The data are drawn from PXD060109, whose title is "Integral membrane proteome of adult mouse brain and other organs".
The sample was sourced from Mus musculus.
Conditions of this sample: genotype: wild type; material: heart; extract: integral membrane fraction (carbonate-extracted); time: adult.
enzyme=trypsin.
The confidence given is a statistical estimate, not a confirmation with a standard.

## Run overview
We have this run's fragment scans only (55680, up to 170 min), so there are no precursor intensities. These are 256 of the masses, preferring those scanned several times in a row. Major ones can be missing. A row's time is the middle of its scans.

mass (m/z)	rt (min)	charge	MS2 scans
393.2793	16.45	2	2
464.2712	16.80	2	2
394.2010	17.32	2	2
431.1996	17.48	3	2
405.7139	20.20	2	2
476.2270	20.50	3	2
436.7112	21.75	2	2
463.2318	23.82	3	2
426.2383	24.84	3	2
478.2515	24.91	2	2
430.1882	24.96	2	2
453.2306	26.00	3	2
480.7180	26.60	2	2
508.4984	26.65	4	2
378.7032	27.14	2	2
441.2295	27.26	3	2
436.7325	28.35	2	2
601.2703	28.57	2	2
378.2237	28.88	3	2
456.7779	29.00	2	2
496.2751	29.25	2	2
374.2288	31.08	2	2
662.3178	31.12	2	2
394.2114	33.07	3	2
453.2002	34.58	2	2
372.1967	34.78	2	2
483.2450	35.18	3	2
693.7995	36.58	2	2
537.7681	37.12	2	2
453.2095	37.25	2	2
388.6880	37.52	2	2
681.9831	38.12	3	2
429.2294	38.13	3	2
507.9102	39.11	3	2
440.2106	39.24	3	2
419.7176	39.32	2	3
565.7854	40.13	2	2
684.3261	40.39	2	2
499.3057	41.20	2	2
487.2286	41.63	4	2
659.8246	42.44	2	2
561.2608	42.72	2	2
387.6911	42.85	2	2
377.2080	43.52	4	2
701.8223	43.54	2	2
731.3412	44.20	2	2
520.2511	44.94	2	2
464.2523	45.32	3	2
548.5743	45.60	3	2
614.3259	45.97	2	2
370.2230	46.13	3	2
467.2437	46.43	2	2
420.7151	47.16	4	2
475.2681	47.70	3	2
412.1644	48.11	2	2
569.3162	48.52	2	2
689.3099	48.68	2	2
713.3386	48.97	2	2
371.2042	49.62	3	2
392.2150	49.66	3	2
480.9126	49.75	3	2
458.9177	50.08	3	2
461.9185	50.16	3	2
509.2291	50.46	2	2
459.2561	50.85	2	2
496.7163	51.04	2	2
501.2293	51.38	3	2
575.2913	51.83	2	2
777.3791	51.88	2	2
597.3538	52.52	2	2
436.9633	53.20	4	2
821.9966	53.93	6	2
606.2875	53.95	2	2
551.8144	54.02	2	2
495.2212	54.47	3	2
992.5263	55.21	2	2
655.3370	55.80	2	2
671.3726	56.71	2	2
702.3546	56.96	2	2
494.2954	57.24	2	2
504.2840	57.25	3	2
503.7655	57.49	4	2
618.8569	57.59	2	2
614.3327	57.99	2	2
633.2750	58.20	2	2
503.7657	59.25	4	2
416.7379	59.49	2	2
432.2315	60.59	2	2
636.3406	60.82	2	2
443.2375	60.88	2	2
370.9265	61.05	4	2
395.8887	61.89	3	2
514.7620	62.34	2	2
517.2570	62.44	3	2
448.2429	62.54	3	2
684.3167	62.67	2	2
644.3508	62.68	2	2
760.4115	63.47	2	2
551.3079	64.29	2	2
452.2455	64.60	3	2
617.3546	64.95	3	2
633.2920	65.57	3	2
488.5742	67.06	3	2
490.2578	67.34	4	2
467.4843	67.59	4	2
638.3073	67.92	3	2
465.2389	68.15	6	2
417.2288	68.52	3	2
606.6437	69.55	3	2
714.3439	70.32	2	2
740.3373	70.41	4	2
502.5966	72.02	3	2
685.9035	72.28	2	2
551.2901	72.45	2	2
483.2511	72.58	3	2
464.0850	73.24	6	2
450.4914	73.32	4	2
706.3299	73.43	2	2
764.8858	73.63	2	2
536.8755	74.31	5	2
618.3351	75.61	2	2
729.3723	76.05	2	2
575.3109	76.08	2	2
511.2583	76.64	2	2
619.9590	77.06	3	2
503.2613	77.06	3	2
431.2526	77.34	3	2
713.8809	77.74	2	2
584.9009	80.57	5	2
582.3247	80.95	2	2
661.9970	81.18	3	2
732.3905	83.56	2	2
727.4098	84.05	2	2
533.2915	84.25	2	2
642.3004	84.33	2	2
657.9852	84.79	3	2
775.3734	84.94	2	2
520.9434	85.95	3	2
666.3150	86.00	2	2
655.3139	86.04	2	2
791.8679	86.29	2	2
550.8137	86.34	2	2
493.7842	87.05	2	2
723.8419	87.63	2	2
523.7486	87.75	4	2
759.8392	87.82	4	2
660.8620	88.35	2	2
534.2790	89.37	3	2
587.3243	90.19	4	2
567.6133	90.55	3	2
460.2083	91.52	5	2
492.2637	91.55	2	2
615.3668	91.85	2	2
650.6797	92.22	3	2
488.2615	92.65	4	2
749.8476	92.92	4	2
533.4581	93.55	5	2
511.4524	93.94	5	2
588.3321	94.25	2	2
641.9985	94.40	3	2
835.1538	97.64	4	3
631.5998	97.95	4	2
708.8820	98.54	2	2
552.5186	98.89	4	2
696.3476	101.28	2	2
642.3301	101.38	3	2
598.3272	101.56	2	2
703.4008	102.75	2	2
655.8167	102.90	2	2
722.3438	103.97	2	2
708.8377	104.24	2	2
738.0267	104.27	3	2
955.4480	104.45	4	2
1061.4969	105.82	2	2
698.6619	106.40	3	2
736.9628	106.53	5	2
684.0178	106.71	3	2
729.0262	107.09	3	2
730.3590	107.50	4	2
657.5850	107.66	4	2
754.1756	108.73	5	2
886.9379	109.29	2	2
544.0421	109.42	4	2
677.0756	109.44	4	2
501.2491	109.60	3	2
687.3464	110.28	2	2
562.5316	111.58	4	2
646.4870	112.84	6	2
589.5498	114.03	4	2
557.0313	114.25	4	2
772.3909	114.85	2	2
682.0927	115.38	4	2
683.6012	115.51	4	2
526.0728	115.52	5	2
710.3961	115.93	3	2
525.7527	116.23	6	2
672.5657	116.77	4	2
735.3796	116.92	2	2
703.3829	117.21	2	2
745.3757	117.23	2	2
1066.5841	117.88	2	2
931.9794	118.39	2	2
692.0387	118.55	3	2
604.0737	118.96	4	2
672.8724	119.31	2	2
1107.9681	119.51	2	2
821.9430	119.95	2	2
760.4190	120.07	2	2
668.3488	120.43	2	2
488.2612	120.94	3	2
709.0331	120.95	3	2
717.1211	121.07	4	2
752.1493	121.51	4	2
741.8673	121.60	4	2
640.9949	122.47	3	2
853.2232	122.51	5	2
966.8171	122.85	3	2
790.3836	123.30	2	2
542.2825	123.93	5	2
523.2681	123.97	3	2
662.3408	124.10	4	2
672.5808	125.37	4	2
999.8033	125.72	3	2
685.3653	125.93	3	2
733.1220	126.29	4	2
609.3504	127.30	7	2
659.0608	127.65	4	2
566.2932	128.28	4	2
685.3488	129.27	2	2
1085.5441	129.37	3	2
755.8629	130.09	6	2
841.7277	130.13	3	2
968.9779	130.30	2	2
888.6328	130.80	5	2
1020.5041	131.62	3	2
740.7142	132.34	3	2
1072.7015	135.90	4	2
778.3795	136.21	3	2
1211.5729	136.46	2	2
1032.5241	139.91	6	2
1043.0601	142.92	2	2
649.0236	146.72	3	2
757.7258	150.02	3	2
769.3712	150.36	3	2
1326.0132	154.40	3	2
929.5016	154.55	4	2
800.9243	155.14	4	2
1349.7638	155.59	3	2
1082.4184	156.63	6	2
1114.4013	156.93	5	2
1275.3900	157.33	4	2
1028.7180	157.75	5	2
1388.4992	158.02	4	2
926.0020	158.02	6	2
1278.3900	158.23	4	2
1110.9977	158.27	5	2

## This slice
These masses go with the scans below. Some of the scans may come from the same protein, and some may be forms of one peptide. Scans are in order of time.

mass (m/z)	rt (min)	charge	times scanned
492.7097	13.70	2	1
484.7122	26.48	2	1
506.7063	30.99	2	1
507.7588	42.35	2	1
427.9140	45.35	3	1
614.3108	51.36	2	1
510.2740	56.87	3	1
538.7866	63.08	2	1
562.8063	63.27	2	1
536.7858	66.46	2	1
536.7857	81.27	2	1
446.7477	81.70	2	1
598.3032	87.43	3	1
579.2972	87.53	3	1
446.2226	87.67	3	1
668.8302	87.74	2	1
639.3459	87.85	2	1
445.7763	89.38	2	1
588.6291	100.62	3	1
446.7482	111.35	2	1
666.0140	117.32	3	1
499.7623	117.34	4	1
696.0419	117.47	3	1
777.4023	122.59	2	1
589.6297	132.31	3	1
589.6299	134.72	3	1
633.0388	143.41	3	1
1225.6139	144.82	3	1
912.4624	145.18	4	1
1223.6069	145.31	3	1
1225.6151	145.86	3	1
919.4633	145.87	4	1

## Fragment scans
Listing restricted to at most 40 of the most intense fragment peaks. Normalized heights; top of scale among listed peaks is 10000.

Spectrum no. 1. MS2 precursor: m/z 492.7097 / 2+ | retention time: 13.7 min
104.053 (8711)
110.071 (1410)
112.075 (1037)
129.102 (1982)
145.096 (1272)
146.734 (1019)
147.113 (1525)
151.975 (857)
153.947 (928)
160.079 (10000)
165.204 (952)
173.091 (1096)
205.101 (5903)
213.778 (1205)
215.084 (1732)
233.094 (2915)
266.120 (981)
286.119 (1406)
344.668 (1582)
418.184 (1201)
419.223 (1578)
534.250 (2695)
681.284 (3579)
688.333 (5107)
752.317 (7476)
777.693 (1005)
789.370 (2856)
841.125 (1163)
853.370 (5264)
Peak assignments: 147.113 (y1 +K); 419.223 (y4 +NAS); 534.250 (y5 +D); 681.284 (y6 +M(+15.99)); 752.317 (y7 +A); 853.370 (y8 +T); 233.094 (b2 +MT); 129.102 (y1-H2O); 789.370 (y8-CH4SO); 418.184 (y8-H2O(2+)); 215.084 (b2-H2O); 286.119 (b3-H2O); 205.101 (a2); 145.096 (internal TA-CO); 173.091 (internal TA); 104.053 (immonium M)
First choice: MTAM(+15.99)DNASK 99%
From: ATP synthase F(1) complex subunit gamma, mitochondrial (Atp5f1c, Q91VR2)

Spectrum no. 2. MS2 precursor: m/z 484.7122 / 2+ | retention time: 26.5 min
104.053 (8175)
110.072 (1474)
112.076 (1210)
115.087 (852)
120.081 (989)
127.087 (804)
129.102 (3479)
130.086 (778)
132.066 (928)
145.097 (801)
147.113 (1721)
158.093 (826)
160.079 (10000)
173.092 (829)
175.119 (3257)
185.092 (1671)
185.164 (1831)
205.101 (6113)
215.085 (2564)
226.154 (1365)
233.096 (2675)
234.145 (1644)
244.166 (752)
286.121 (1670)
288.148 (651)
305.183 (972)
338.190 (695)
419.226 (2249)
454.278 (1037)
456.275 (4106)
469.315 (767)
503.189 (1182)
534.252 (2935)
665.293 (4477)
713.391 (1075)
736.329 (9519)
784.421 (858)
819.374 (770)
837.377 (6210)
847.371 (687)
Relative to scan 1, the neutral mass is about 16.00 Da lighter. The peaks in common include that scan's b2, y1, y4 and y5. Moved by the same mass: scan 1's y6 to 665.293, y7 to 736.329, y8 to 837.377.
Peak assignments: 147.113 (y1 +K); 234.145 (y2 +S); 305.183 (y3 +A); 419.226 (y4 +N); 534.252 (y5 +D); 665.293 (y6 +M); 736.329 (y7 +A); 837.377 (y8 +T); 233.096 (b2 +MT); 129.102 (y1-H2O); 130.086 (y1-NH3); 819.374 (y8-H2O); 215.085 (b2-H2O); 286.121 (b3-H2O); 205.101 (a2); 145.097 (internal TA-CO); 173.092 (internal TA); 104.053 (immonium M)
First choice: MTAMDNASK 99%
From: ATP synthase F(1) complex subunit gamma, mitochondrial (Atp5f1c, Q91VR2)

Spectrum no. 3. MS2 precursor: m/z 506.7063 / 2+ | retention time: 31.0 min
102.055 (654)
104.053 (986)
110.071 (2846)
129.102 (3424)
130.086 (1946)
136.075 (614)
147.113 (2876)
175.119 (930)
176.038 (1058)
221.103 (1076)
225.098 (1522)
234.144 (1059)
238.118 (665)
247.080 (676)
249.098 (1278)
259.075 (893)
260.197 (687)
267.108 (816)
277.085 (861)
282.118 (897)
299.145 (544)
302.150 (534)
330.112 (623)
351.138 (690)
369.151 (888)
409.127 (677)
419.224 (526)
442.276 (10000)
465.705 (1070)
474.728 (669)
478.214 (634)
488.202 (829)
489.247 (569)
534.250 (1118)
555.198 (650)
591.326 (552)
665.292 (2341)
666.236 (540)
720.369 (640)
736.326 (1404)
Against scan 1, the neutral mass is about 27.99 Da heavier. Recurring here: that scan's y1, y4 and y5.
Peak assignments: 147.113 (y1 +K); 234.144 (y2 +S); 419.224 (y4 +NA); 534.250 (y5 +D); 665.292 (y6 +M); 736.326 (y7 +A); 176.038 (b1 +(+27.99)-M(+15.99)); 277.085 (b2 +T); 129.102 (y1-H2O); 130.086 (y1-NH3); 259.075 (b2-H2O); 330.112 (b3-H2O); 104.053 (immonium M)
First choice: (+27.99)-M(+15.99)TAMDNASK 70%; or M(+15.99)T(+27.99)AMDNASK 15%
From: ATP synthase F(1) complex subunit gamma, mitochondrial (Atp5f1c, Q91VR2)

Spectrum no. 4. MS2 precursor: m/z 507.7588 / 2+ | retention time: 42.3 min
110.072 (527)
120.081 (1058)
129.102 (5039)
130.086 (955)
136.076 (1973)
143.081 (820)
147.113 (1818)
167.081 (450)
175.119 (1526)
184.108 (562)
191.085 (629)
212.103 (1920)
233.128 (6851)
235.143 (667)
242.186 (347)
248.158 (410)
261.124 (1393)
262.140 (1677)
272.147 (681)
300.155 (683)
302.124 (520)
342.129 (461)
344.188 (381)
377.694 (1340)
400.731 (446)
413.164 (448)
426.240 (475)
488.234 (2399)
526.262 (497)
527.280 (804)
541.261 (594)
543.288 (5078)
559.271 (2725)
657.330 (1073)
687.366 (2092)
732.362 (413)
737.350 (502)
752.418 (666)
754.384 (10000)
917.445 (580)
Peak assignments: 147.113 (y1 +K); 262.140 (y2 +D); 488.234 (y4 +PE); 559.271 (y5 +A); 687.366 (y6 +K); 344.188 (y6(2+)); 400.731 (y7(2+) +I); 527.280 (b5); 129.102 (y1-H2O); 130.086 (y1-NH3); 541.261 (y5-H2O); 300.155 (a3); 342.129 (internal PED); 413.164 (internal APED)
First choice: (+27.99)-ADIKAPEDK 85%
From: ATP synthase F(1) complex subunit gamma, mitochondrial (Atp5f1c, Q91VR2)

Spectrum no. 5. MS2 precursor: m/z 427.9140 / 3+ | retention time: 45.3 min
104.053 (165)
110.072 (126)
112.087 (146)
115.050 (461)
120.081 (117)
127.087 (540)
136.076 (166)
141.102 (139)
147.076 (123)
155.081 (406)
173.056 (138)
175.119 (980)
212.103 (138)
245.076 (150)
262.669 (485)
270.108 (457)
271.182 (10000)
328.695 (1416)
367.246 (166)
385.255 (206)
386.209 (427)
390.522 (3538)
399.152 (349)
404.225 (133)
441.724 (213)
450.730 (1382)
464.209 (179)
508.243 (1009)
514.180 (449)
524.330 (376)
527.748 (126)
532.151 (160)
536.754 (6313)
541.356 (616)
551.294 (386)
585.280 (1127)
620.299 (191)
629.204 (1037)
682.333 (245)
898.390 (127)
Peak assignments: 175.119 (y1 +R); 464.209 (y4 +SSD); 620.299 (y6 +GV); 110.072 (immonium H); 112.087 (immonium R-NH3)
First choice: K(+57.02)HLIIGVSSDR 20%; or KH(+57.02)LIIGVSSDR 15%
From: ATP synthase F(1) complex subunit gamma, mitochondrial (Atp5f1c, Q91VR2), if the peptide is right

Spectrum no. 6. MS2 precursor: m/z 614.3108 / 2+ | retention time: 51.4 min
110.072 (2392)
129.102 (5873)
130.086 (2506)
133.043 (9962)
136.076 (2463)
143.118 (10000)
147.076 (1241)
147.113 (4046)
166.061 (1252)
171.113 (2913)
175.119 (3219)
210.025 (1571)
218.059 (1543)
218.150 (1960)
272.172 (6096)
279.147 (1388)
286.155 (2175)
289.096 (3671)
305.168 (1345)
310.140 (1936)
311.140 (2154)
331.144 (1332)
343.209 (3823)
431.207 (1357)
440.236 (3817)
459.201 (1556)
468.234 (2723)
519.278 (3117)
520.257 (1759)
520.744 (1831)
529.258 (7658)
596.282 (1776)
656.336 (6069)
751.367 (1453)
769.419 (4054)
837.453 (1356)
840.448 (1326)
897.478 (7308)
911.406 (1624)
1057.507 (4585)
Peak assignments: 147.113 (y1 +K); 218.150 (y2 +A); 519.278 (y5 +SS(+27.99)V); 656.336 (y6 +H); 769.419 (y7 +I); 897.478 (y9 +GA); 1057.507 (y10 +C(+57.02)); 529.258 (y10(2+)); 171.113 (b2 +GL); 331.144 (b3 +C(+57.02)); 459.201 (b5 +GA); 911.406 (b9); 129.102 (y1-H2O); 130.086 (y1-NH3); 440.236 (y9-H2O(2+)); 520.257 (y10-H2O(2+)); 520.744 (y10-NH3(2+)); 143.118 (a2); 431.207 (a5); 218.059 (internal C(+57.02)G); 289.096 (internal C(+57.02)GA); 110.072 (immonium H); 133.043 (immonium C(cam))
First choice: GLC(+57.02)GAIHSS(+27.99)VAK 45%; or GLC(+57.02)GAIHS(+27.99)SVAK 45%
From: ATP synthase F(1) complex subunit gamma, mitochondrial (Atp5f1c, Q91VR2)

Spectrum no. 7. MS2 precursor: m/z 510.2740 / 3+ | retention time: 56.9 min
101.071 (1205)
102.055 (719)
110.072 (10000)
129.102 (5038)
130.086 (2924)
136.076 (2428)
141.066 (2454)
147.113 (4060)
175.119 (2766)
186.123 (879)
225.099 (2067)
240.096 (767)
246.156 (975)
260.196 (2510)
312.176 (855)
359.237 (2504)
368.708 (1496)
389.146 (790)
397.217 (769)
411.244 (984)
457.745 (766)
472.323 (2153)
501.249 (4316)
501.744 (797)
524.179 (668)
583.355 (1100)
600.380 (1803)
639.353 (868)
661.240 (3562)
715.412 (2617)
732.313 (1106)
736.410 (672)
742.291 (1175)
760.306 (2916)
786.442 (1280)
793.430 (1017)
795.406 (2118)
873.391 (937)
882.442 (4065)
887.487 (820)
Peak assignments: 175.119 (y1 +R); 246.156 (y2 +A); 359.237 (y3 +L); 472.323 (y4 +L); 600.380 (y5 +Q); 715.412 (y6 +D); 786.442 (y7 +A); 887.487 (y8 +T); 736.410 (y13(2+)); 186.123 (b2 +GK); 583.355 (y5-NH3); 101.071 (immonium Q); 102.055 (immonium E)
First choice: GKAEQQTADQLLAR 99%
From: Laminin subunit gamma-1 (Lamc1, P02468)
Likely also present: HSFC(+57.02)EVLK (2+, m/z 510.25): 147.113 (y1); 225.099 (b2); 260.196 (y2); 661.240 (b5); 760.306 (b6); 795.406 (y6); 873.391 (b7); 882.442 (y7)

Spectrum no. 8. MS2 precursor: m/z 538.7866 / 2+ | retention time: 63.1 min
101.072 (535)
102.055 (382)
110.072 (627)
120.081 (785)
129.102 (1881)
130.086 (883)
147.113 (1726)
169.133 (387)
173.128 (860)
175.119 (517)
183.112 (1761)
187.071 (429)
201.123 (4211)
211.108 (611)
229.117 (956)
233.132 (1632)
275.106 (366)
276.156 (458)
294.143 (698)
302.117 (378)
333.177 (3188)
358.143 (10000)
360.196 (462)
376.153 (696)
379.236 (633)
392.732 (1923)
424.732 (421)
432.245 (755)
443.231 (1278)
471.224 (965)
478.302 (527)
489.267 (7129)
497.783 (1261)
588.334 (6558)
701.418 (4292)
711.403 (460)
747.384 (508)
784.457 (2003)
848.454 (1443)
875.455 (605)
Peak assignments: 147.113 (y1 +K); 276.156 (y2 +E); 333.177 (y3 +G); 432.245 (y4 +V); 489.267 (y5 +G); 588.334 (y6 +V); 701.418 (y7 +I); 848.454 (y8 +M(+15.99)); 424.732 (y8(2+)); 229.117 (b2 +EV); 376.153 (b3 +M(+15.99)); 129.102 (y1-H2O); 130.086 (y1-NH3); 784.457 (y8-CH4SO); 392.732 (y8-CH4SO(2+)); 211.108 (b2-H2O); 358.143 (b3-H2O); 471.224 (b4-H2O); 102.055 (a1); 201.123 (a2); 187.071 (internal GE); 360.196 (internal VM(+15.99)I)
First choice: EVM(+15.99)IVGVGEK 99%
From: ATP synthase F(1) complex subunit gamma, mitochondrial (Atp5f1c, Q91VR2)

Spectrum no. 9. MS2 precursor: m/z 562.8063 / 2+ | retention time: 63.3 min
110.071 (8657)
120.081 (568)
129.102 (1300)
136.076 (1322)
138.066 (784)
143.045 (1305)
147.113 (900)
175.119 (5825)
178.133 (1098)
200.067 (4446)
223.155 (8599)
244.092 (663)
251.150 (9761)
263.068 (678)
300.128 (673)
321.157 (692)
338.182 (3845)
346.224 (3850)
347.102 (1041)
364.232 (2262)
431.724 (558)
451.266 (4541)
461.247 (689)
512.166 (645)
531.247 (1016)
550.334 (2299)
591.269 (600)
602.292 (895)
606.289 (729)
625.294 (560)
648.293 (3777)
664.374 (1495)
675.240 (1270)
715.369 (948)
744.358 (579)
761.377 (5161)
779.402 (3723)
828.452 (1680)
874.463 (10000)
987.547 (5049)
Peak assignments: 175.119 (y1 +R); 591.269 (y5); 648.293 (y6 +G); 761.377 (y7 +I); 874.463 (y8 +I); 987.547 (y9 +L); 251.150 (b2 +HL); 364.232 (b3 +I); 744.358 (y7-NH3); 346.224 (b3-H2O); 223.155 (a2); 110.071 (immonium H)
First choice: HLIIGVS(+27.99)SDR 45%; or HLIIGVSS(+27.99)DR 45%
From: ATP synthase F(1) complex subunit gamma, mitochondrial (Atp5f1c, Q91VR2)

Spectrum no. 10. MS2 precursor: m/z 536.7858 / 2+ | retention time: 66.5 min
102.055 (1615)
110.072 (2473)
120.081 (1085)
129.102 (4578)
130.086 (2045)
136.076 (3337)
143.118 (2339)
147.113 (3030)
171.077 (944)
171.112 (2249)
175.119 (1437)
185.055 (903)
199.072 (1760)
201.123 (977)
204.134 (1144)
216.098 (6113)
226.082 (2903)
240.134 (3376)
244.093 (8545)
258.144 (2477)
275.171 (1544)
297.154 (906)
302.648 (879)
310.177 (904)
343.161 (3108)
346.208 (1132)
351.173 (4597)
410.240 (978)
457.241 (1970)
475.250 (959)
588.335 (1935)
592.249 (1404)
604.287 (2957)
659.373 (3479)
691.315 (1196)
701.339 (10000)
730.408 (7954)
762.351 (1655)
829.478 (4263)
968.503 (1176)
Peak assignments: 147.113 (y1 +K); 204.134 (y2 +G); 275.171 (y3 +A); 346.208 (y4 +A); 475.250 (y5 +T(+27.99)); 588.335 (y6 +L); 659.373 (y7 +A); 730.408 (y8 +A); 829.478 (y9 +V); 244.093 (b2 +NE); 343.161 (b3 +V); 129.102 (y1-H2O); 130.086 (y1-NH3); 258.144 (y3-NH3); 457.241 (y5-H2O); 226.082 (b2-H2O); 216.098 (a2); 143.118 (internal VA-CO); 171.112 (internal VA); 102.055 (immonium E)
First choice: NEVAALT(+27.99)AAGK 90%
From: ATP synthase F(1) complex subunit gamma, mitochondrial (Atp5f1c, Q91VR2)

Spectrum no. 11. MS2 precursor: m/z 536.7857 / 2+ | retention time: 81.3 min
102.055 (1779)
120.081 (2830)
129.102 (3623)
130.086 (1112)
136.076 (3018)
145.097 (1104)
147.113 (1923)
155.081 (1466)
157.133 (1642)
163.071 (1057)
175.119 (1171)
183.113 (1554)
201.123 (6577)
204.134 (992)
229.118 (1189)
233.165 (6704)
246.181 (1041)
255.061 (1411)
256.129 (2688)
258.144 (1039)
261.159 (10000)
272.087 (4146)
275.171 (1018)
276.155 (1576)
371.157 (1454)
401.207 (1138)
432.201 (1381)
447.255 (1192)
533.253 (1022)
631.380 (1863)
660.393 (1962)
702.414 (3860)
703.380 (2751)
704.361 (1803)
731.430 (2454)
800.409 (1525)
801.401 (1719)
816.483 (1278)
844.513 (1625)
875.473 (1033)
Same precursor as scan 10, but 15 min later. A modification may sit on another residue here, which would move the fragments between the two sites. Recurring here: scan 10's y1, y2 and y3.
Peak assignments: 147.113 (y1 +K); 204.134 (y2 +G); 275.171 (y3 +A); 447.255 (y5 +TA); 631.380 (y7 +AL); 702.414 (y8 +A); 272.087 (b2 +(+27.99)-NE); 371.157 (b3 +V); 129.102 (y1-H2O); 130.086 (y1-NH3); 258.144 (y3-NH3); 255.061 (b2-NH3); 102.055 (immonium E)
First choice: (+27.99)-NEVAALTAAGK 80%
From: ATP synthase F(1) complex subunit gamma, mitochondrial (Atp5f1c, Q91VR2), if the peptide is right

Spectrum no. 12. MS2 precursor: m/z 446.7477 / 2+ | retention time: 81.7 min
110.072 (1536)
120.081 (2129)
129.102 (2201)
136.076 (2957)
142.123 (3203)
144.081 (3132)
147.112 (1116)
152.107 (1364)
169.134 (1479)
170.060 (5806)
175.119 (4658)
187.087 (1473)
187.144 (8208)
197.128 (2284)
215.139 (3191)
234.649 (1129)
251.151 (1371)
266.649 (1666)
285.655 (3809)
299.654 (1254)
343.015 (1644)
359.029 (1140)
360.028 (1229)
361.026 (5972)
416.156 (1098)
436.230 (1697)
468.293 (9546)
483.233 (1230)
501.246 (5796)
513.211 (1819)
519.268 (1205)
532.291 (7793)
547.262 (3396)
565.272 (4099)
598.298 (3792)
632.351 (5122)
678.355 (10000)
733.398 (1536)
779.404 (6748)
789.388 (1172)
Peak assignments: 175.119 (y1 +R); 436.230 (y3 +FN); 565.272 (y4 +T(+27.99)); 678.355 (y5 +L); 779.404 (y6 +T); 215.139 (b2 +LT); 547.262 (y4-H2O); 197.128 (b2-H2O); 187.144 (a2); 120.081 (immonium F)
First choice: LTLT(+27.99)FNR 90%
From: ATP synthase F(1) complex subunit gamma, mitochondrial (Atp5f1c, Q91VR2)

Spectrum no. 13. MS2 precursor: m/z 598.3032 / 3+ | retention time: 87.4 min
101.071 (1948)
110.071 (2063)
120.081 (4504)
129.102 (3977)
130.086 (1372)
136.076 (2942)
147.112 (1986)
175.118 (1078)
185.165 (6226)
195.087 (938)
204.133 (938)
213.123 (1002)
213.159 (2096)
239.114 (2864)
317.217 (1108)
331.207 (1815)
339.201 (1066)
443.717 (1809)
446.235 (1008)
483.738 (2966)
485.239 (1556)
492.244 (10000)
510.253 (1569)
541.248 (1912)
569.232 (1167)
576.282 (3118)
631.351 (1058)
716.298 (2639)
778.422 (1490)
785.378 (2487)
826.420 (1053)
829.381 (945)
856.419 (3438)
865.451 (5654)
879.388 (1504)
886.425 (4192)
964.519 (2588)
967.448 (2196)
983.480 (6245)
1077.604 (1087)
Peak assignments: 175.118 (y1 +R); 331.207 (y3 +VG); 446.235 (y4 +D); 631.351 (y5 +K(+57.02)); 778.422 (y6 +F); 865.451 (y7 +S); 964.519 (y8 +V); 1077.604 (y9 +L); 239.114 (b2 +TH); 569.232 (b5 +SDQ); 716.298 (b6 +F); 829.381 (b7 +L); 101.071 (immonium Q); 110.071 (immonium H); 120.081 (immonium F)
First choice: THSDQFLVSFK(+57.02)DVGR 90%
From: ATP synthase F(1) complex subunit gamma, mitochondrial (Atp5f1c, Q91VR2)

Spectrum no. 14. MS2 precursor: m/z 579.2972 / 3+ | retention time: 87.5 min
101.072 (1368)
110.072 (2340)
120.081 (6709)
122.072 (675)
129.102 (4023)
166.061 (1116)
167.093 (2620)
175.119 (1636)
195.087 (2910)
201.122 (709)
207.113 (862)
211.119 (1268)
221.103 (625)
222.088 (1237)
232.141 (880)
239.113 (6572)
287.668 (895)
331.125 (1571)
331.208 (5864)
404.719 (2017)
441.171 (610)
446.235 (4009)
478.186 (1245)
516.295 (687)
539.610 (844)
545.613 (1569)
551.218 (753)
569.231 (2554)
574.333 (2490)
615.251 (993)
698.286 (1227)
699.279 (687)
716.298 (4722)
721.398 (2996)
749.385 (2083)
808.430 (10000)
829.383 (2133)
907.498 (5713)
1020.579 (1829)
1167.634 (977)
Against scan 13, this peptide measures about 57.02 Da lighter. Shared peaks include that scan's b2, b5, b6, b7, y1, y3 and y4. Moved by the same mass: scan 13's y5 to 574.333, y6 to 721.398, y7 to 808.430, y8 to 907.498, y9 to 1020.579.
Peak assignments: 175.119 (y1 +R); 232.141 (y2 +G); 331.208 (y3 +V); 446.235 (y4 +D); 574.333 (y5 +K); 287.668 (y5(2+)); 721.398 (y6 +F); 808.430 (y7 +S); 404.719 (y7(2+)); 907.498 (y8 +V); 1020.579 (y9 +L); 749.385 (y13(2+)); 545.613 (y14(3+) +H); 239.113 (b2 +TH); 441.171 (b4 +SD); 569.231 (b5 +Q); 716.298 (b6 +F); 829.383 (b7 +L); 221.103 (b2-H2O); 551.218 (b5-H2O); 698.286 (b6-H2O); 699.279 (b6-NH3); 211.119 (a2); 331.125 (internal SDQ); 101.072 (immonium Q); 110.072 (immonium H); 120.081 (immonium F)
First choice: THSDQFLVSFKDVGR 99%
From: ATP synthase F(1) complex subunit gamma, mitochondrial (Atp5f1c, Q91VR2)

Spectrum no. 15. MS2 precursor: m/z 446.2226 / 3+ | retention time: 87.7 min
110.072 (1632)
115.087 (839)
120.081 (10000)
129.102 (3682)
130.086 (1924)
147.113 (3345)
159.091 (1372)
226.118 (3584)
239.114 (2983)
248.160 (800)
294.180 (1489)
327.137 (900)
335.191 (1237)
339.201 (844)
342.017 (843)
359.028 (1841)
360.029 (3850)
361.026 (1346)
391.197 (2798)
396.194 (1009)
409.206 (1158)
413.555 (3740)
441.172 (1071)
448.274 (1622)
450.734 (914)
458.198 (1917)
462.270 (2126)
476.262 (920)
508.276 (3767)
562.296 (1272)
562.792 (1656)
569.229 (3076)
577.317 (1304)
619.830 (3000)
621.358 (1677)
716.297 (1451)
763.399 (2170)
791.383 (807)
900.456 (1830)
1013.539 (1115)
Relative to scan 14, the neutral mass is about 399.22 Da lighter. Shared peaks include scan 14's b2, b4, b5 and b6. Shifted by that mass: scan 14's y7 to 409.206 (y3 here), y8 to 508.276 (y4 here), y9 to 621.358 (y5 here).
Peak assignments: 147.113 (y1 +K); 294.180 (y2 +F); 409.206 (y3 +S(+27.99)); 508.276 (y4 +V); 621.358 (y5 +L); 239.114 (b2 +TH); 441.172 (b4 +SD); 569.229 (b5 +Q); 716.297 (b6 +F); 129.102 (y1-H2O); 130.086 (y1-NH3); 391.197 (y3-H2O); 110.072 (immonium H); 120.081 (immonium F)
First choice: THSDQFLVS(+27.99)FK 90%
From: ATP synthase F(1) complex subunit gamma, mitochondrial (Atp5f1c, Q91VR2)

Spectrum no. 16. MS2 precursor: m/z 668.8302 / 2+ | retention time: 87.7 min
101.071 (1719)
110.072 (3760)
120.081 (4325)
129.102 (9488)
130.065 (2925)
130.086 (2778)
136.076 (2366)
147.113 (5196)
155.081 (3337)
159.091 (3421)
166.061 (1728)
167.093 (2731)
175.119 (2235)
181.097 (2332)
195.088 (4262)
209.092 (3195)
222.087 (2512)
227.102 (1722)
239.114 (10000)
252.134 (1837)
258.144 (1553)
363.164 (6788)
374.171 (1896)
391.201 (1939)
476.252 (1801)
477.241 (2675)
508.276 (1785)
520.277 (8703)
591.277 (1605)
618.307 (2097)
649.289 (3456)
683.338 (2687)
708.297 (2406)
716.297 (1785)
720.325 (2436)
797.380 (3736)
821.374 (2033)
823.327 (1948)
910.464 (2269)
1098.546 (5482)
Same neutral mass as scan 15, in a different charge state and at about the same time. The peaks in common include scan 15's b2, b6, y1 and y4.
Peak assignments: 147.113 (y1 +K); 508.276 (y4 +VS(+27.99)F); 1098.546 (y9); 618.307 (y10(2+) +H); 239.114 (b2 +TH); 716.297 (b6); 129.102 (y1-H2O); 130.086 (y1-NH3); 391.201 (y3-H2O); 101.071 (immonium Q); 110.072 (immonium H); 120.081 (immonium F)
First choice: THSDQFLVS(+27.99)FK 85%
From: ATP synthase F(1) complex subunit gamma, mitochondrial (Atp5f1c, Q91VR2)

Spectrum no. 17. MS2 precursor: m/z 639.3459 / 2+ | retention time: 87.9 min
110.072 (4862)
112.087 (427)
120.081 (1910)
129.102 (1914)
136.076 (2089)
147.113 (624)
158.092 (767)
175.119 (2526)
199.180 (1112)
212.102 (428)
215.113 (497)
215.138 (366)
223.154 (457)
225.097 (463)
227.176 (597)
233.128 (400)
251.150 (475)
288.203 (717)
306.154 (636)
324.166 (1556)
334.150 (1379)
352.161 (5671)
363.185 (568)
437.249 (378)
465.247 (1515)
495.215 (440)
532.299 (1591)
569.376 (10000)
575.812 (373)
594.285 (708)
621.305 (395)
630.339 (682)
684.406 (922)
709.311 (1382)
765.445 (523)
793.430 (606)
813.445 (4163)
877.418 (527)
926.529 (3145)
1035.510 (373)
Peak assignments: 175.119 (y1 +R); 288.203 (y2 +L); 877.418 (b7); 158.092 (y1-NH3); 630.339 (parent-H2O(2+)); 112.087 (immonium R-NH3); 136.076 (immonium Y)
First choice: QLDQQYTILR 65%; or LTFKM(+15.99)RFYR 5%
From: Isoform 2 of MARVEL domain-containing protein 3 (Marveld3, Q9D956-2) (or a close relative), if the peptide is right

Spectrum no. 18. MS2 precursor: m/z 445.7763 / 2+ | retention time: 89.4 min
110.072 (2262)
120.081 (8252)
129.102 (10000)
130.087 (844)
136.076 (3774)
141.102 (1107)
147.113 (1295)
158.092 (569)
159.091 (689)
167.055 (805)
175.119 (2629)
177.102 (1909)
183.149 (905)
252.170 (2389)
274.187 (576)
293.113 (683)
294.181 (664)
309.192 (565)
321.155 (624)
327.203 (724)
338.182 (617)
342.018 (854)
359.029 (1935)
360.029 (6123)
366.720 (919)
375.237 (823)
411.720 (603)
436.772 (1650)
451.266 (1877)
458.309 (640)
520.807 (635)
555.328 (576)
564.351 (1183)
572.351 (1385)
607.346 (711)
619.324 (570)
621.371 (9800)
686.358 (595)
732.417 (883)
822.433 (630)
Peak assignments: 175.119 (y1 +R); 338.182 (y2 +Y); 451.266 (y3 +L); 564.351 (y4 +I); 621.371 (y5 +G); 375.237 (y6(2+) +K); 327.203 (b3 +(+27.99)-IKG); 158.092 (y1-NH3); 321.155 (y2-NH3); 366.720 (y6-NH3(2+)); 252.170 (b2-H2O); 309.192 (b3-H2O); 436.772 (parent-H2O(2+)); 136.076 (immonium Y)
First choice: (+27.99)-IKGILYR 90%
From: ATP synthase F(1) complex subunit gamma, mitochondrial (Atp5f1c, Q91VR2)

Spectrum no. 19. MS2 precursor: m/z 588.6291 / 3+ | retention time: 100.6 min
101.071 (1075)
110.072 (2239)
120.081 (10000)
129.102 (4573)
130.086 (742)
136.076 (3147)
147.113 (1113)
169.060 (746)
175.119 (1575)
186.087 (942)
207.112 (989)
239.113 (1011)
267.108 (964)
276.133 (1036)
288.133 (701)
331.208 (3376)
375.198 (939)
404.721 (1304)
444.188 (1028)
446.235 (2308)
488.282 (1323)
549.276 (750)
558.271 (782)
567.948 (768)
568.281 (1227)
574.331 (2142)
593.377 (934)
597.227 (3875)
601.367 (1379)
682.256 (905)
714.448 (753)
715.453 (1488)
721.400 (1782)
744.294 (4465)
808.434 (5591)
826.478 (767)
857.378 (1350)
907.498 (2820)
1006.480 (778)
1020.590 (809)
Against scan 14, the neutral mass is about 28.00 Da heavier. Shared peaks include that scan's y3, y4, y5, y6, y7, y7(2+), y8 and y9. Shifted by that mass: that scan's b2 to 267.108, b5 to 597.227, b6 to 744.294, b7 to 857.378.
Peak assignments: 175.119 (y1 +R); 331.208 (y3 +VG); 446.235 (y4 +D); 574.331 (y5 +K); 721.400 (y6 +F); 808.434 (y7 +S); 404.721 (y7(2+)); 907.498 (y8 +V); 1020.590 (y9 +L); 267.108 (b2 +(+27.99)-TH); 597.227 (b5 +SDQ); 744.294 (b6 +F); 857.378 (b7 +L); 239.113 (a2); 276.133 (internal QF); 101.071 (immonium Q); 110.072 (immonium H); 120.081 (immonium F)
First choice: (+27.99)-THSDQFLVSFKDVGR 75%; or THS(+27.99)DQFLVSFKDVGR 5%; or T(+27.99)HSDQFLVSFKDVGR 5%
From: ATP synthase F(1) complex subunit gamma, mitochondrial (Atp5f1c, Q91VR2)

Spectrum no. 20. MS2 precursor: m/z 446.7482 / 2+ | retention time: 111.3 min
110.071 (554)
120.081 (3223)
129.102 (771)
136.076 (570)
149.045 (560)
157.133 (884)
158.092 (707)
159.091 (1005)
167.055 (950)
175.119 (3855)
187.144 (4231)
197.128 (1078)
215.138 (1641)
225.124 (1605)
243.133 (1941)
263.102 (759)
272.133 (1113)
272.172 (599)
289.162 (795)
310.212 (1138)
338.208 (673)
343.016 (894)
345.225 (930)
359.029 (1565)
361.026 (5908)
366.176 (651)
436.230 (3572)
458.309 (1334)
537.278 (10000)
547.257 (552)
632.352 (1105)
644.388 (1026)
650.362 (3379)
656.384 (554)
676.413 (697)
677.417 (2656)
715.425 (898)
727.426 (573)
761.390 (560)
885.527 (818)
Peak assignments: 175.119 (y1 +R); 289.162 (y2 +N); 436.230 (y3 +F); 537.278 (y4 +T); 650.362 (y5 +L); 243.133 (b2 +(+27.99)-LT); 158.092 (y1-NH3); 272.133 (y2-NH3); 632.352 (y5-H2O); 225.124 (b2-H2O); 338.208 (b3-H2O); 215.138 (a2); 120.081 (immonium F)
First choice: (+27.99)-LTLTFNR 50%; or LT(+27.99)LTFNR 35%
From: ATP synthase F(1) complex subunit gamma, mitochondrial (Atp5f1c, Q91VR2)

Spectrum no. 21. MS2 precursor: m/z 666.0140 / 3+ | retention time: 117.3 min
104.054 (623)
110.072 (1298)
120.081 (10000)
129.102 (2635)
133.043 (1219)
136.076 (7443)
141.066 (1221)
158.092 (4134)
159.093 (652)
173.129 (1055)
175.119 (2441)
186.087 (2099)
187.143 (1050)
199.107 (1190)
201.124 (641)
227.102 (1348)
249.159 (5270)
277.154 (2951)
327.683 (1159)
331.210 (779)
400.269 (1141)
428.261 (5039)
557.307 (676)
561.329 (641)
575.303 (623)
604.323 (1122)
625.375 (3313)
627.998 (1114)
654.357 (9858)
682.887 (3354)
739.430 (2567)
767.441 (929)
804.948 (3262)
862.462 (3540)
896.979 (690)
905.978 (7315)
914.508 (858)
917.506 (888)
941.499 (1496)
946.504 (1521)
Peak assignments: 175.119 (y1 +R); 561.329 (y9(2+)); 625.375 (y10(2+) +K); 682.887 (y11(2+) +D); 739.430 (y12(2+) +I); 804.948 (y13(2+) +M); 862.462 (y14(2+) +D); 905.978 (y15(2+) +S); 604.323 (y15(3+)); 941.499 (y16(2+) +A); 627.998 (y16(3+)); 186.087 (b2 +NA); 896.979 (y15-H2O(2+)); 158.092 (a2); 104.054 (immonium M); 120.081 (immonium F)
First choice: NASDMIDKLTLTFNRTR 99%
From: ATP synthase F(1) complex subunit gamma, mitochondrial (Atp5f1c, Q91VR2)

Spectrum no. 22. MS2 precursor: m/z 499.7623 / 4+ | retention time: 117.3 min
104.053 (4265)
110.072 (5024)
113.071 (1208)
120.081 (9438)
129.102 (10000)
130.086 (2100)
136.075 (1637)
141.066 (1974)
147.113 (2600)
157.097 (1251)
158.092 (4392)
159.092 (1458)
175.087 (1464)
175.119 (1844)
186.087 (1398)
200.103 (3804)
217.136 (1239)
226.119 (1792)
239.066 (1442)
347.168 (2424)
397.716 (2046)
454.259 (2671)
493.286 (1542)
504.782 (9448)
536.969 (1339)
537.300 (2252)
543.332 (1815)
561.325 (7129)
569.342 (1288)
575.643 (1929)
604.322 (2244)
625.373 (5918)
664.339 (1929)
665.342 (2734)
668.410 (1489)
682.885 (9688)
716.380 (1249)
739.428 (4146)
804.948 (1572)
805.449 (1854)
Same neutral mass as scan 21, at another charge and at about the same time. The peaks in common include that scan's b2, y1, y9(2+), y10(2+), y11(2+), y12(2+), y13(2+) and y15(3+).
Peak assignments: 175.119 (y1 +R); 397.716 (y6(2+)); 454.259 (y7(2+) +L); 504.782 (y8(2+) +T); 561.325 (y9(2+) +L); 625.373 (y10(2+) +K); 682.885 (y11(2+) +D); 739.428 (y12(2+) +I); 493.286 (y12(3+)); 804.948 (y13(2+) +M); 536.969 (y13(3+)); 604.322 (y15(3+) +SD); 186.087 (b2 +NA); 158.092 (a2); 104.053 (immonium M); 120.081 (immonium F); 537.300 (y13(3+) 13C); 805.449 (y13(2+) 13C)
First choice: NASDMIDKLTLTFNRTR 99%
From: ATP synthase F(1) complex subunit gamma, mitochondrial (Atp5f1c, Q91VR2)

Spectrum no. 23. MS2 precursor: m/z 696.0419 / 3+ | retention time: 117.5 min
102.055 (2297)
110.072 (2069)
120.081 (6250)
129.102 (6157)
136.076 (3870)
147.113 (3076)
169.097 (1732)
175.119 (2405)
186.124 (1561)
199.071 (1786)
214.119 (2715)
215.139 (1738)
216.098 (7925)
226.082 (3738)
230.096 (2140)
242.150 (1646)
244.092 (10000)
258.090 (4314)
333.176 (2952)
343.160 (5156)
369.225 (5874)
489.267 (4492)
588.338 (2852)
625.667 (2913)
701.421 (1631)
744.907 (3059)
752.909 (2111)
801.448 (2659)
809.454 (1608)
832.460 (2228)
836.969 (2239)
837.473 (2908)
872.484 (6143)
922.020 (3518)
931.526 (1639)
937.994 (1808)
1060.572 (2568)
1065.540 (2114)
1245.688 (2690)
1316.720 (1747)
Relative to scan 8, the neutral mass is about 1009.55 Da heavier. Shared peaks include that scan's y1, y3, y5, y6 and y7.
Peak assignments: 147.113 (y1 +K); 333.176 (y3 +GE); 489.267 (y5 +GV); 588.338 (y6 +V); 701.421 (y7 +I); 832.460 (y8 +M); 931.526 (y9 +V); 1060.572 (y10 +E); 1245.688 (y12 +GK); 1316.720 (y13 +A); 744.907 (y15(2+) +TA); 801.448 (y16(2+) +L); 836.969 (y17(2+) +A); 872.484 (y18(2+) +A); 922.020 (y19(2+) +V); 244.092 (b2 +NE); 343.160 (b3 +V); 129.102 (y1-H2O); 226.082 (b2-H2O); 216.098 (a2); 186.124 (internal GK); 214.119 (internal GVG); 215.139 (internal LT); 242.150 (internal VAA); 102.055 (immonium E); 837.473 (y17(2+) 13C)
First choice: NEVAALTAAGKEVMIVGVGEK 99%
From: ATP synthase F(1) complex subunit gamma, mitochondrial (Atp5f1c, Q91VR2)

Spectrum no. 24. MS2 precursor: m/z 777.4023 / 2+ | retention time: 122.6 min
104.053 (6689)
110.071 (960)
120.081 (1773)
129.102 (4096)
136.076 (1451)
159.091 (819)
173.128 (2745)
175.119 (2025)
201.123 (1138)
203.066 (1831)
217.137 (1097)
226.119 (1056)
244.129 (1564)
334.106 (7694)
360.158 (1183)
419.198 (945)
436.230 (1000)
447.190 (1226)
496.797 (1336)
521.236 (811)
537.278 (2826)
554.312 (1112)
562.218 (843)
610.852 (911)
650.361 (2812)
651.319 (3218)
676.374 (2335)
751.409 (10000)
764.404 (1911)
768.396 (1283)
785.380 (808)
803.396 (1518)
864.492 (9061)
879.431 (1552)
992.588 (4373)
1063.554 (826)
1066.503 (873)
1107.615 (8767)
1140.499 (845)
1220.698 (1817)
Peak assignments: 175.119 (y1 +R); 436.230 (y3 +FN); 537.278 (y4 +T); 650.361 (y5 +L); 751.409 (y6 +T); 864.492 (y7 +L); 992.588 (y8 +K); 496.797 (y8(2+)); 1107.615 (y9 +D); 554.312 (y9(2+)); 1220.698 (y10 +I); 610.852 (y10(2+)); 676.374 (y11(2+) +M); 203.066 (b2 +SD); 334.106 (b3 +M); 447.190 (b4 +I); 562.218 (b5 +D); 803.396 (b7 +KL); 785.380 (b7-H2O); 419.198 (a4); 768.396 (parent-H2O(2+)); 244.129 (internal DK); 360.158 (internal DMI); 104.053 (immonium M); 120.081 (immonium F)
First choice: SDMIDKLTLTFNR 99%
From: ATP synthase F(1) complex subunit gamma, mitochondrial (Atp5f1c, Q91VR2)

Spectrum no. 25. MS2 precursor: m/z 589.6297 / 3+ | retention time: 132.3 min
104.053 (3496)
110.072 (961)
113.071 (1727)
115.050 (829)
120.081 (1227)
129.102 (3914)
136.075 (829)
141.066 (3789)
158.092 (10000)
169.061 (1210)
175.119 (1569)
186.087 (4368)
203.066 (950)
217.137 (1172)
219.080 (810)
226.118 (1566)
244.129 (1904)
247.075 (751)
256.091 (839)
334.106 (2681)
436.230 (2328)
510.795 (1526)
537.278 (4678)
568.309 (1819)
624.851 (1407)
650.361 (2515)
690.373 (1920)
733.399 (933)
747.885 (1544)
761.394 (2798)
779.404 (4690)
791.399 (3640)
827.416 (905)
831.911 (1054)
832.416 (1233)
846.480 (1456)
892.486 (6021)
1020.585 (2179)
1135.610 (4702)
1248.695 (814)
Compared with scan 12, this peptide measures about 874.39 Da heavier. Recurring here: that scan's y1, y3 and y6.
Peak assignments: 175.119 (y1 +R); 436.230 (y3 +FN); 537.278 (y4 +T); 650.361 (y5 +L); 779.404 (y6 +T(+27.99)); 892.486 (y7 +L); 1020.585 (y8 +K); 510.795 (y8(2+)); 1135.610 (y9 +D); 568.309 (y9(2+)); 1248.695 (y10 +I); 624.851 (y10(2+)); 690.373 (y11(2+) +M); 747.885 (y12(2+) +D); 791.399 (y13(2+) +S); 186.087 (b2 +NA); 761.394 (y6-H2O); 169.061 (b2-NH3); 256.091 (b3-NH3); 158.092 (a2); 203.066 (internal SD); 219.080 (internal DM-CO); 244.129 (internal DK); 247.075 (internal DM); 334.106 (internal SDM); 104.053 (immonium M); 120.081 (immonium F)
First choice: NASDMIDKLT(+27.99)LTFNR 90%
From: ATP synthase F(1) complex subunit gamma, mitochondrial (Atp5f1c, Q91VR2)

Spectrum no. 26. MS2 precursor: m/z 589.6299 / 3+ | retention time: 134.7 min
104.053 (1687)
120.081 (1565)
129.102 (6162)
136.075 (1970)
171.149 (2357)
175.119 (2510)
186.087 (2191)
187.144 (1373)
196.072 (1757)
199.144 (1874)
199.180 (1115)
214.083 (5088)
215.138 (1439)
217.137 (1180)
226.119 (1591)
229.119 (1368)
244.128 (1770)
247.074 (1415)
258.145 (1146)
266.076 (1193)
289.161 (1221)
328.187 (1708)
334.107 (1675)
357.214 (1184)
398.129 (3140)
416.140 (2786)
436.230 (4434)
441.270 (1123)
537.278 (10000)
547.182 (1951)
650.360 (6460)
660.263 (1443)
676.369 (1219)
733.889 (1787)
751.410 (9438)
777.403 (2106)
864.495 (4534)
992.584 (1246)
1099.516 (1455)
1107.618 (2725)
Same precursor as scan 25, but 2 min later. A modification may sit on another residue here, which would move the fragments between the two sites. Shared peaks include scan 25's y1, y3, y4 and y5.
Peak assignments: 175.119 (y1 +R); 289.161 (y2 +N); 436.230 (y3 +F); 537.278 (y4 +T); 650.360 (y5 +L); 751.410 (y6 +T); 864.495 (y7 +L); 992.584 (y8 +K); 1107.618 (y9 +D); 676.369 (y11(2+) +MI); 733.889 (y12(2+) +D); 777.403 (y13(2+) +S); 214.083 (b2 +(+27.99)-NA); 416.140 (b4 +SD); 547.182 (b5 +M); 660.263 (b6 +I); 196.072 (b2-H2O); 398.129 (b4-H2O); 1099.516 (b10-H2O); 186.087 (a2); 187.144 (internal LT-CO); 215.138 (internal LT); 229.119 (internal ID); 244.128 (internal DK); 247.074 (internal DM); 334.107 (internal SDM); 357.214 (internal IDK); 104.053 (immonium M); 120.081 (immonium F)
First choice: (+27.99)-NASDMIDKLTLTFNR 90%
From: ATP synthase F(1) complex subunit gamma, mitochondrial (Atp5f1c, Q91VR2)

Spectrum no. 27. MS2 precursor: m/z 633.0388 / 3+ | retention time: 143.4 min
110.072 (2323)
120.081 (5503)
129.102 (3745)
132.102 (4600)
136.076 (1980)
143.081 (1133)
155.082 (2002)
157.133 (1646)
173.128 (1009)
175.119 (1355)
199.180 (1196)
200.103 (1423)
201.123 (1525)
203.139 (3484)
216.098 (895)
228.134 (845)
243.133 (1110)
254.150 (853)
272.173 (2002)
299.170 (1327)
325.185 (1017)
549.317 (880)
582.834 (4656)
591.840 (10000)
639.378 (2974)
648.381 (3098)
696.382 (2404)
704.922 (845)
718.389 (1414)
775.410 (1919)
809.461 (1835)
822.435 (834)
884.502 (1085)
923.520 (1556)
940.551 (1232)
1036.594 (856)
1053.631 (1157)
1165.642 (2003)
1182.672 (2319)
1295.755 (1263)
Peak assignments: 132.102 (y1 +L); 203.139 (y2 +A); 200.103 (b2 +QA); 299.170 (b3 +V); 940.551 (b8); 1053.631 (b9 +I); 1182.672 (b10 +E); 591.840 (b10(2+)); 1295.755 (b11 +I); 648.381 (b11(2+)); 704.922 (b12(2+) +I); 923.520 (b8-NH3); 1036.594 (b9-NH3); 1165.642 (b10-NH3); 582.834 (b10-H2O(2+)); 639.378 (b11-H2O(2+)); 143.081 (internal AA); 173.128 (internal IS-CO); 201.123 (internal IS); 216.098 (internal SGA); 243.133 (internal EL)
First choice: QAVITK(+57.02)ELIEIISGAAAL 65%; or QAVITKE(+57.02)LIEIISGAAAL 5%
From: ATP synthase F(1) complex subunit gamma, mitochondrial (Atp5f1c, Q91VR2), if the peptide is right

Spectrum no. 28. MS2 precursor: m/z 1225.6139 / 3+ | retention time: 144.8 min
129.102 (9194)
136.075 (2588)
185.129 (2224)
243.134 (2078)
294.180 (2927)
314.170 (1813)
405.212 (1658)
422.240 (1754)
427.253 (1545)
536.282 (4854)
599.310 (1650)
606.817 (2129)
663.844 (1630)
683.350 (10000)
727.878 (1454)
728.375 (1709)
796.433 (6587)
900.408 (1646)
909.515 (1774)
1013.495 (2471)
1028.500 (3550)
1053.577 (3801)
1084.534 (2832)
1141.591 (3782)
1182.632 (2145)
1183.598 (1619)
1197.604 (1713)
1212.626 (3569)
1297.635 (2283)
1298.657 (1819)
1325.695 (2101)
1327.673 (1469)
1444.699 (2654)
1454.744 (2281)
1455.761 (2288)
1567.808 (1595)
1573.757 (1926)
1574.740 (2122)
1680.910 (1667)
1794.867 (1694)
Peak assignments: 294.180 (y2 +FK); 422.240 (y3 +Q); 536.282 (y4 +N); 683.350 (y5 +F); 796.433 (y6 +I); 909.515 (y7 +I); 1053.577 (y9 +GS); 1182.632 (y10 +E); 1297.635 (y11 +D); 1444.699 (y12 +F); 1573.757 (y13 +E); 599.310 (b5); 1028.500 (b10); 1141.591 (b11 +I); 1212.626 (b12 +A); 606.817 (b12(2+)); 1325.695 (b13 +L); 1454.744 (b14 +E); 727.878 (b14(2+)); 1567.808 (b15 +L); 1680.910 (b16 +L); 129.102 (y1-H2O); 405.212 (y3-NH3); 185.129 (internal IA); 243.134 (internal LE); 314.170 (internal ALE); 427.253 (internal IALE); 136.075 (immonium Y); 728.375 (b14(2+) 13C)
First choice: KPPT(+27.99)FGDASVIALELLNSGYEFDEGSIIFNQFK 55%; or KPPTFGDAS(+27.99)VIALELLNSGYEFDEGSIIFNQFK 30%
From: ATP synthase F(1) complex subunit gamma, mitochondrial (Atp5f1c, Q91VR2)

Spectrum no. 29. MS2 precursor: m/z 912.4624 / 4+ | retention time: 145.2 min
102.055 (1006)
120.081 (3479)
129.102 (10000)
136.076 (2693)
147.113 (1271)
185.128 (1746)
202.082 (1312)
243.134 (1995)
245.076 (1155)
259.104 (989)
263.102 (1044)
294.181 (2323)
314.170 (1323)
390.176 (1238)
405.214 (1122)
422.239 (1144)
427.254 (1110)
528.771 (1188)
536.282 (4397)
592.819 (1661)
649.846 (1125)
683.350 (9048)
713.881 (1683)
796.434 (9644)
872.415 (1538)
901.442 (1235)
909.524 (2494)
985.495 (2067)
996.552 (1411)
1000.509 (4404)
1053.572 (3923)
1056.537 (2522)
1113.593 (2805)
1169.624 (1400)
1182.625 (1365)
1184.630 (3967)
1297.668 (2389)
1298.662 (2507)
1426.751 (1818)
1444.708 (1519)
Peak assignments: 147.113 (y1 +K); 294.181 (y2 +F); 422.239 (y3 +Q); 536.282 (y4 +N); 683.350 (y5 +F); 796.434 (y6 +I); 909.524 (y7 +I); 996.552 (y8 +S); 1053.572 (y9 +G); 1444.708 (y12 +FDE); 901.442 (b9); 1000.509 (b10 +V); 1113.593 (b11 +I); 1184.630 (b12 +A); 592.819 (b12(2+)); 1426.751 (b14 +LE); 713.881 (b14(2+)); 129.102 (y1-H2O); 405.214 (y3-NH3); 185.128 (internal IA); 202.082 (internal NS); 243.134 (internal LE); 245.076 (internal DE); 259.104 (internal NSG); 263.102 (internal FD); 314.170 (internal ALE); 390.176 (internal FNQ); 427.254 (internal IALE); 102.055 (immonium E); 120.081 (immonium F); 136.076 (immonium Y)
First choice: KPPTFGDASVIALELLNSGYEFDEGSIIFNQFK 99%
From: ATP synthase F(1) complex subunit gamma, mitochondrial (Atp5f1c, Q91VR2)

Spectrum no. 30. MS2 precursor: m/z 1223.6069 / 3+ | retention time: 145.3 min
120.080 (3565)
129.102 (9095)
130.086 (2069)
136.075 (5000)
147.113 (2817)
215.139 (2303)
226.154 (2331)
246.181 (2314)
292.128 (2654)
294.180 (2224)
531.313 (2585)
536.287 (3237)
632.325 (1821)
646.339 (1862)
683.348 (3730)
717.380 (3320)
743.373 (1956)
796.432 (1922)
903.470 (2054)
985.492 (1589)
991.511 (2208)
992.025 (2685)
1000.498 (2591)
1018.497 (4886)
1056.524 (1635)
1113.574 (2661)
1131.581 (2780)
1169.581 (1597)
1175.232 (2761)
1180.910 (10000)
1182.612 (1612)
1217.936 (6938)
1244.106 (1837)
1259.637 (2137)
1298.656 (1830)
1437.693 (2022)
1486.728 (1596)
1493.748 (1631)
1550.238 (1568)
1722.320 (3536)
Peak assignments: 147.113 (y1 +K); 294.180 (y2 +F); 536.287 (y4 +NQ); 683.348 (y5 +F); 796.432 (y6 +I); 1182.612 (y10); 1722.320 (y31(2+)); 1180.910 (y32(3+) +P); 226.154 (b2 +KP); 743.373 (b7); 1000.498 (b10 +ASV); 1113.574 (b11 +I); 1244.106 (b23(2+)); 1493.748 (b28(2+)); 129.102 (y1-H2O); 130.086 (y1-NH3); 1217.936 (parent-NH3(3+)); 120.080 (immonium F); 136.075 (immonium Y)
First choice: KPPTFGDASVIALELLNSGYEFDEGSIIFNQFK plus a sodium ion in place of a proton (+21.982 Da), site not determined 40%
From: ATP synthase F(1) complex subunit gamma, mitochondrial (Atp5f1c, Q91VR2), if the peptide is right

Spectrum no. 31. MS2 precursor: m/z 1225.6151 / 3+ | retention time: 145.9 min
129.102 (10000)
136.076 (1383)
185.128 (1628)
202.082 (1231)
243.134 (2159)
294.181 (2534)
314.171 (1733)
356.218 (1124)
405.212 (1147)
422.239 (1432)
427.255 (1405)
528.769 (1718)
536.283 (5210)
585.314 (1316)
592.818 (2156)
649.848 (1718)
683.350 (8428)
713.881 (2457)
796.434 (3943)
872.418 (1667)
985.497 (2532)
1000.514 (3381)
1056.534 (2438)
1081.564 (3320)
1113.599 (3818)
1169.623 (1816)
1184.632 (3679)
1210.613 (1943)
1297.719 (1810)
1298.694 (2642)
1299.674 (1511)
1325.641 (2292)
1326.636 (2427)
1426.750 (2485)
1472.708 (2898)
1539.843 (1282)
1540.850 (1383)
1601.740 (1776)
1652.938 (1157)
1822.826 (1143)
Relative to scan 29, the neutral mass is about 28.00 Da heavier. The peaks in common include that scan's b12(2+), b14, b14(2+), y2, y3, y4, y5 and y6. Shifted by that mass: that scan's y9 to 1081.564, y12 to 1472.708.
Peak assignments: 294.181 (y2 +FK); 422.239 (y3 +Q); 536.283 (y4 +N); 683.350 (y5 +F); 796.434 (y6 +I); 1081.564 (y9 +GS(+27.99)I); 1210.613 (y10 +E); 1325.641 (y11 +D); 1472.708 (y12 +F); 1601.740 (y13 +E); 1000.514 (b10); 1113.599 (b11 +I); 1184.632 (b12 +A); 592.818 (b12(2+)); 1297.719 (b13 +L); 1426.750 (b14 +E); 713.881 (b14(2+)); 1539.843 (b15 +L); 1652.938 (b16 +L); 129.102 (y1-H2O); 405.212 (y3-NH3); 185.128 (internal IA); 202.082 (internal NS); 243.134 (internal LE); 314.171 (internal ALE); 356.218 (internal LEL); 427.255 (internal IALE); 136.076 (immonium Y); 1326.636 (y11 13C); 1540.850 (b15 13C)
First choice: KPPTFGDASVIALELLNSGYEFDEGS(+27.99)IIFNQFK 85%
From: ATP synthase F(1) complex subunit gamma, mitochondrial (Atp5f1c, Q91VR2)

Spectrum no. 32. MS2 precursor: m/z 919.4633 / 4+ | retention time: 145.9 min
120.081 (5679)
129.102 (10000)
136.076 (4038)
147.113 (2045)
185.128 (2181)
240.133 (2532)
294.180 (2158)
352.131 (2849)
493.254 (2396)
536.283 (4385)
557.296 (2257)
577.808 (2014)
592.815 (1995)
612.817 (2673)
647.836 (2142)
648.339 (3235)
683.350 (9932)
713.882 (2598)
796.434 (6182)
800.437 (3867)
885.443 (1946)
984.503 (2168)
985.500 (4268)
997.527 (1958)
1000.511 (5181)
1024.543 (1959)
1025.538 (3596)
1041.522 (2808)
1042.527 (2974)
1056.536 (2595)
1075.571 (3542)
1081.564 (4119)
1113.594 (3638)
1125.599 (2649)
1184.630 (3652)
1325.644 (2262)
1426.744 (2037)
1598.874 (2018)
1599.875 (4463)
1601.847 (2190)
Peak assignments: 147.113 (y1 +K); 294.180 (y2 +F); 536.283 (y4 +NQ); 683.350 (y5 +F); 796.434 (y6 +I); 1024.543 (y8 +S(+27.99)I); 1081.564 (y9 +G); 1325.644 (y11 +DE); 1000.511 (b10); 1113.594 (b11 +I); 557.296 (b11(2+)); 1184.630 (b12 +A); 592.815 (b12(2+)); 1426.744 (b14 +LE); 713.882 (b14(2+)); 129.102 (y1-H2O); 185.128 (internal IA); 120.081 (immonium F); 136.076 (immonium Y)
First choice: KPPTFGDASVIALELLNSGYEFDEGS(+27.99)IIFNQFK 40%
From: ATP synthase F(1) complex subunit gamma, mitochondrial (Atp5f1c, Q91VR2), if the peptide is right

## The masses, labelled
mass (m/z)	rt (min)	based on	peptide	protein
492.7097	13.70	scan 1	MTAM(+15.99)DNASK	Atp5f1c
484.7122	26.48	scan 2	MTAMDNASK	Atp5f1c
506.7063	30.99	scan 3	(+27.99)-M(+15.99)TAMDNASK (site uncertain)	Atp5f1c
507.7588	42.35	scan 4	(+27.99)-ADIKAPEDK	Atp5f1c
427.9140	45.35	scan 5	K(+57.02)HLIIGVSSDR (only a guess)	Atp5f1c, if the peptide is right
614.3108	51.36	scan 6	GLC(+57.02)GAIHSS(+27.99)VAK (site uncertain)	Atp5f1c
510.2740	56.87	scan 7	GKAEQQTADQLLAR	Lamc1
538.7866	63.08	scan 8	EVM(+15.99)IVGVGEK	Atp5f1c
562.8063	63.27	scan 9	HLIIGVS(+27.99)SDR (site uncertain)	Atp5f1c
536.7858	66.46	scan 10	NEVAALT(+27.99)AAGK	Atp5f1c
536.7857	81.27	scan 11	(+27.99)-NEVAALTAAGK (uncertain)	Atp5f1c, if the peptide is right
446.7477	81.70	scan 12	LTLT(+27.99)FNR	Atp5f1c
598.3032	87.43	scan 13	THSDQFLVSFK(+57.02)DVGR	Atp5f1c
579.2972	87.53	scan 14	THSDQFLVSFKDVGR	Atp5f1c
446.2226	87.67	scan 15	THSDQFLVS(+27.99)FK	Atp5f1c
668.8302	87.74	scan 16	THSDQFLVS(+27.99)FK	Atp5f1c
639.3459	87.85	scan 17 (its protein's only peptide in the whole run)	QLDQQYTILR (uncertain)	Marveld3 (or a close relative), if the peptide is right (rests on one peptide)
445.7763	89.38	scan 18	(+27.99)-IKGILYR	Atp5f1c
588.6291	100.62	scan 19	(+27.99)-THSDQFLVSFKDVGR (site uncertain)	Atp5f1c
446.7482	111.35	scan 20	(+27.99)-LTLTFNR (site uncertain)	Atp5f1c
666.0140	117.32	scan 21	NASDMIDKLTLTFNRTR	Atp5f1c
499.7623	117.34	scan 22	NASDMIDKLTLTFNRTR	Atp5f1c
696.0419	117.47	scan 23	NEVAALTAAGKEVMIVGVGEK	Atp5f1c
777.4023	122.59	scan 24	SDMIDKLTLTFNR	Atp5f1c
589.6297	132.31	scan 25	NASDMIDKLT(+27.99)LTFNR	Atp5f1c
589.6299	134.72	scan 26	(+27.99)-NASDMIDKLTLTFNR	Atp5f1c
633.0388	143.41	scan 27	QAVITK(+57.02)ELIEIISGAAAL (uncertain)	Atp5f1c, if the peptide is right
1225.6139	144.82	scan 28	KPPT(+27.99)FGDASVIALELLNSGYEFDEGSIIFNQFK (site uncertain)	Atp5f1c
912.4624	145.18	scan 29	KPPTFGDASVIALELLNSGYEFDEGSIIFNQFK	Atp5f1c
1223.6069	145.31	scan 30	KPPTFGDASVIALELLNSGYEFDEGSIIFNQFK + a sodium ion in place of a proton (+21.982 Da) (site open) (only a guess)	Atp5f1c, if the peptide is right
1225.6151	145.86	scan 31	KPPTFGDASVIALELLNSGYEFDEGS(+27.99)IIFNQFK	Atp5f1c
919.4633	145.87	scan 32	KPPTFGDASVIALELLNSGYEFDEGS(+27.99)IIFNQFK (only a guess)	Atp5f1c, if the peptide is right

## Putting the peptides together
- Scans 1, 2, 3, 4, 6, 8, 9, 10, 12, 13, 14, 15, 16, 18, 19, 20, 21, 22, 23, 24, 25, 26, 28, 29 and 31: 15 peptides of ATP synthase F(1) complex subunit gamma, mitochondrial (Atp5f1c, Q91VR2). These scans cover residues 80-88, 91-112, 116-191 and 254-279 of its 298 residues. Scans 5, 11, 27, 30 and 32 may belong here too.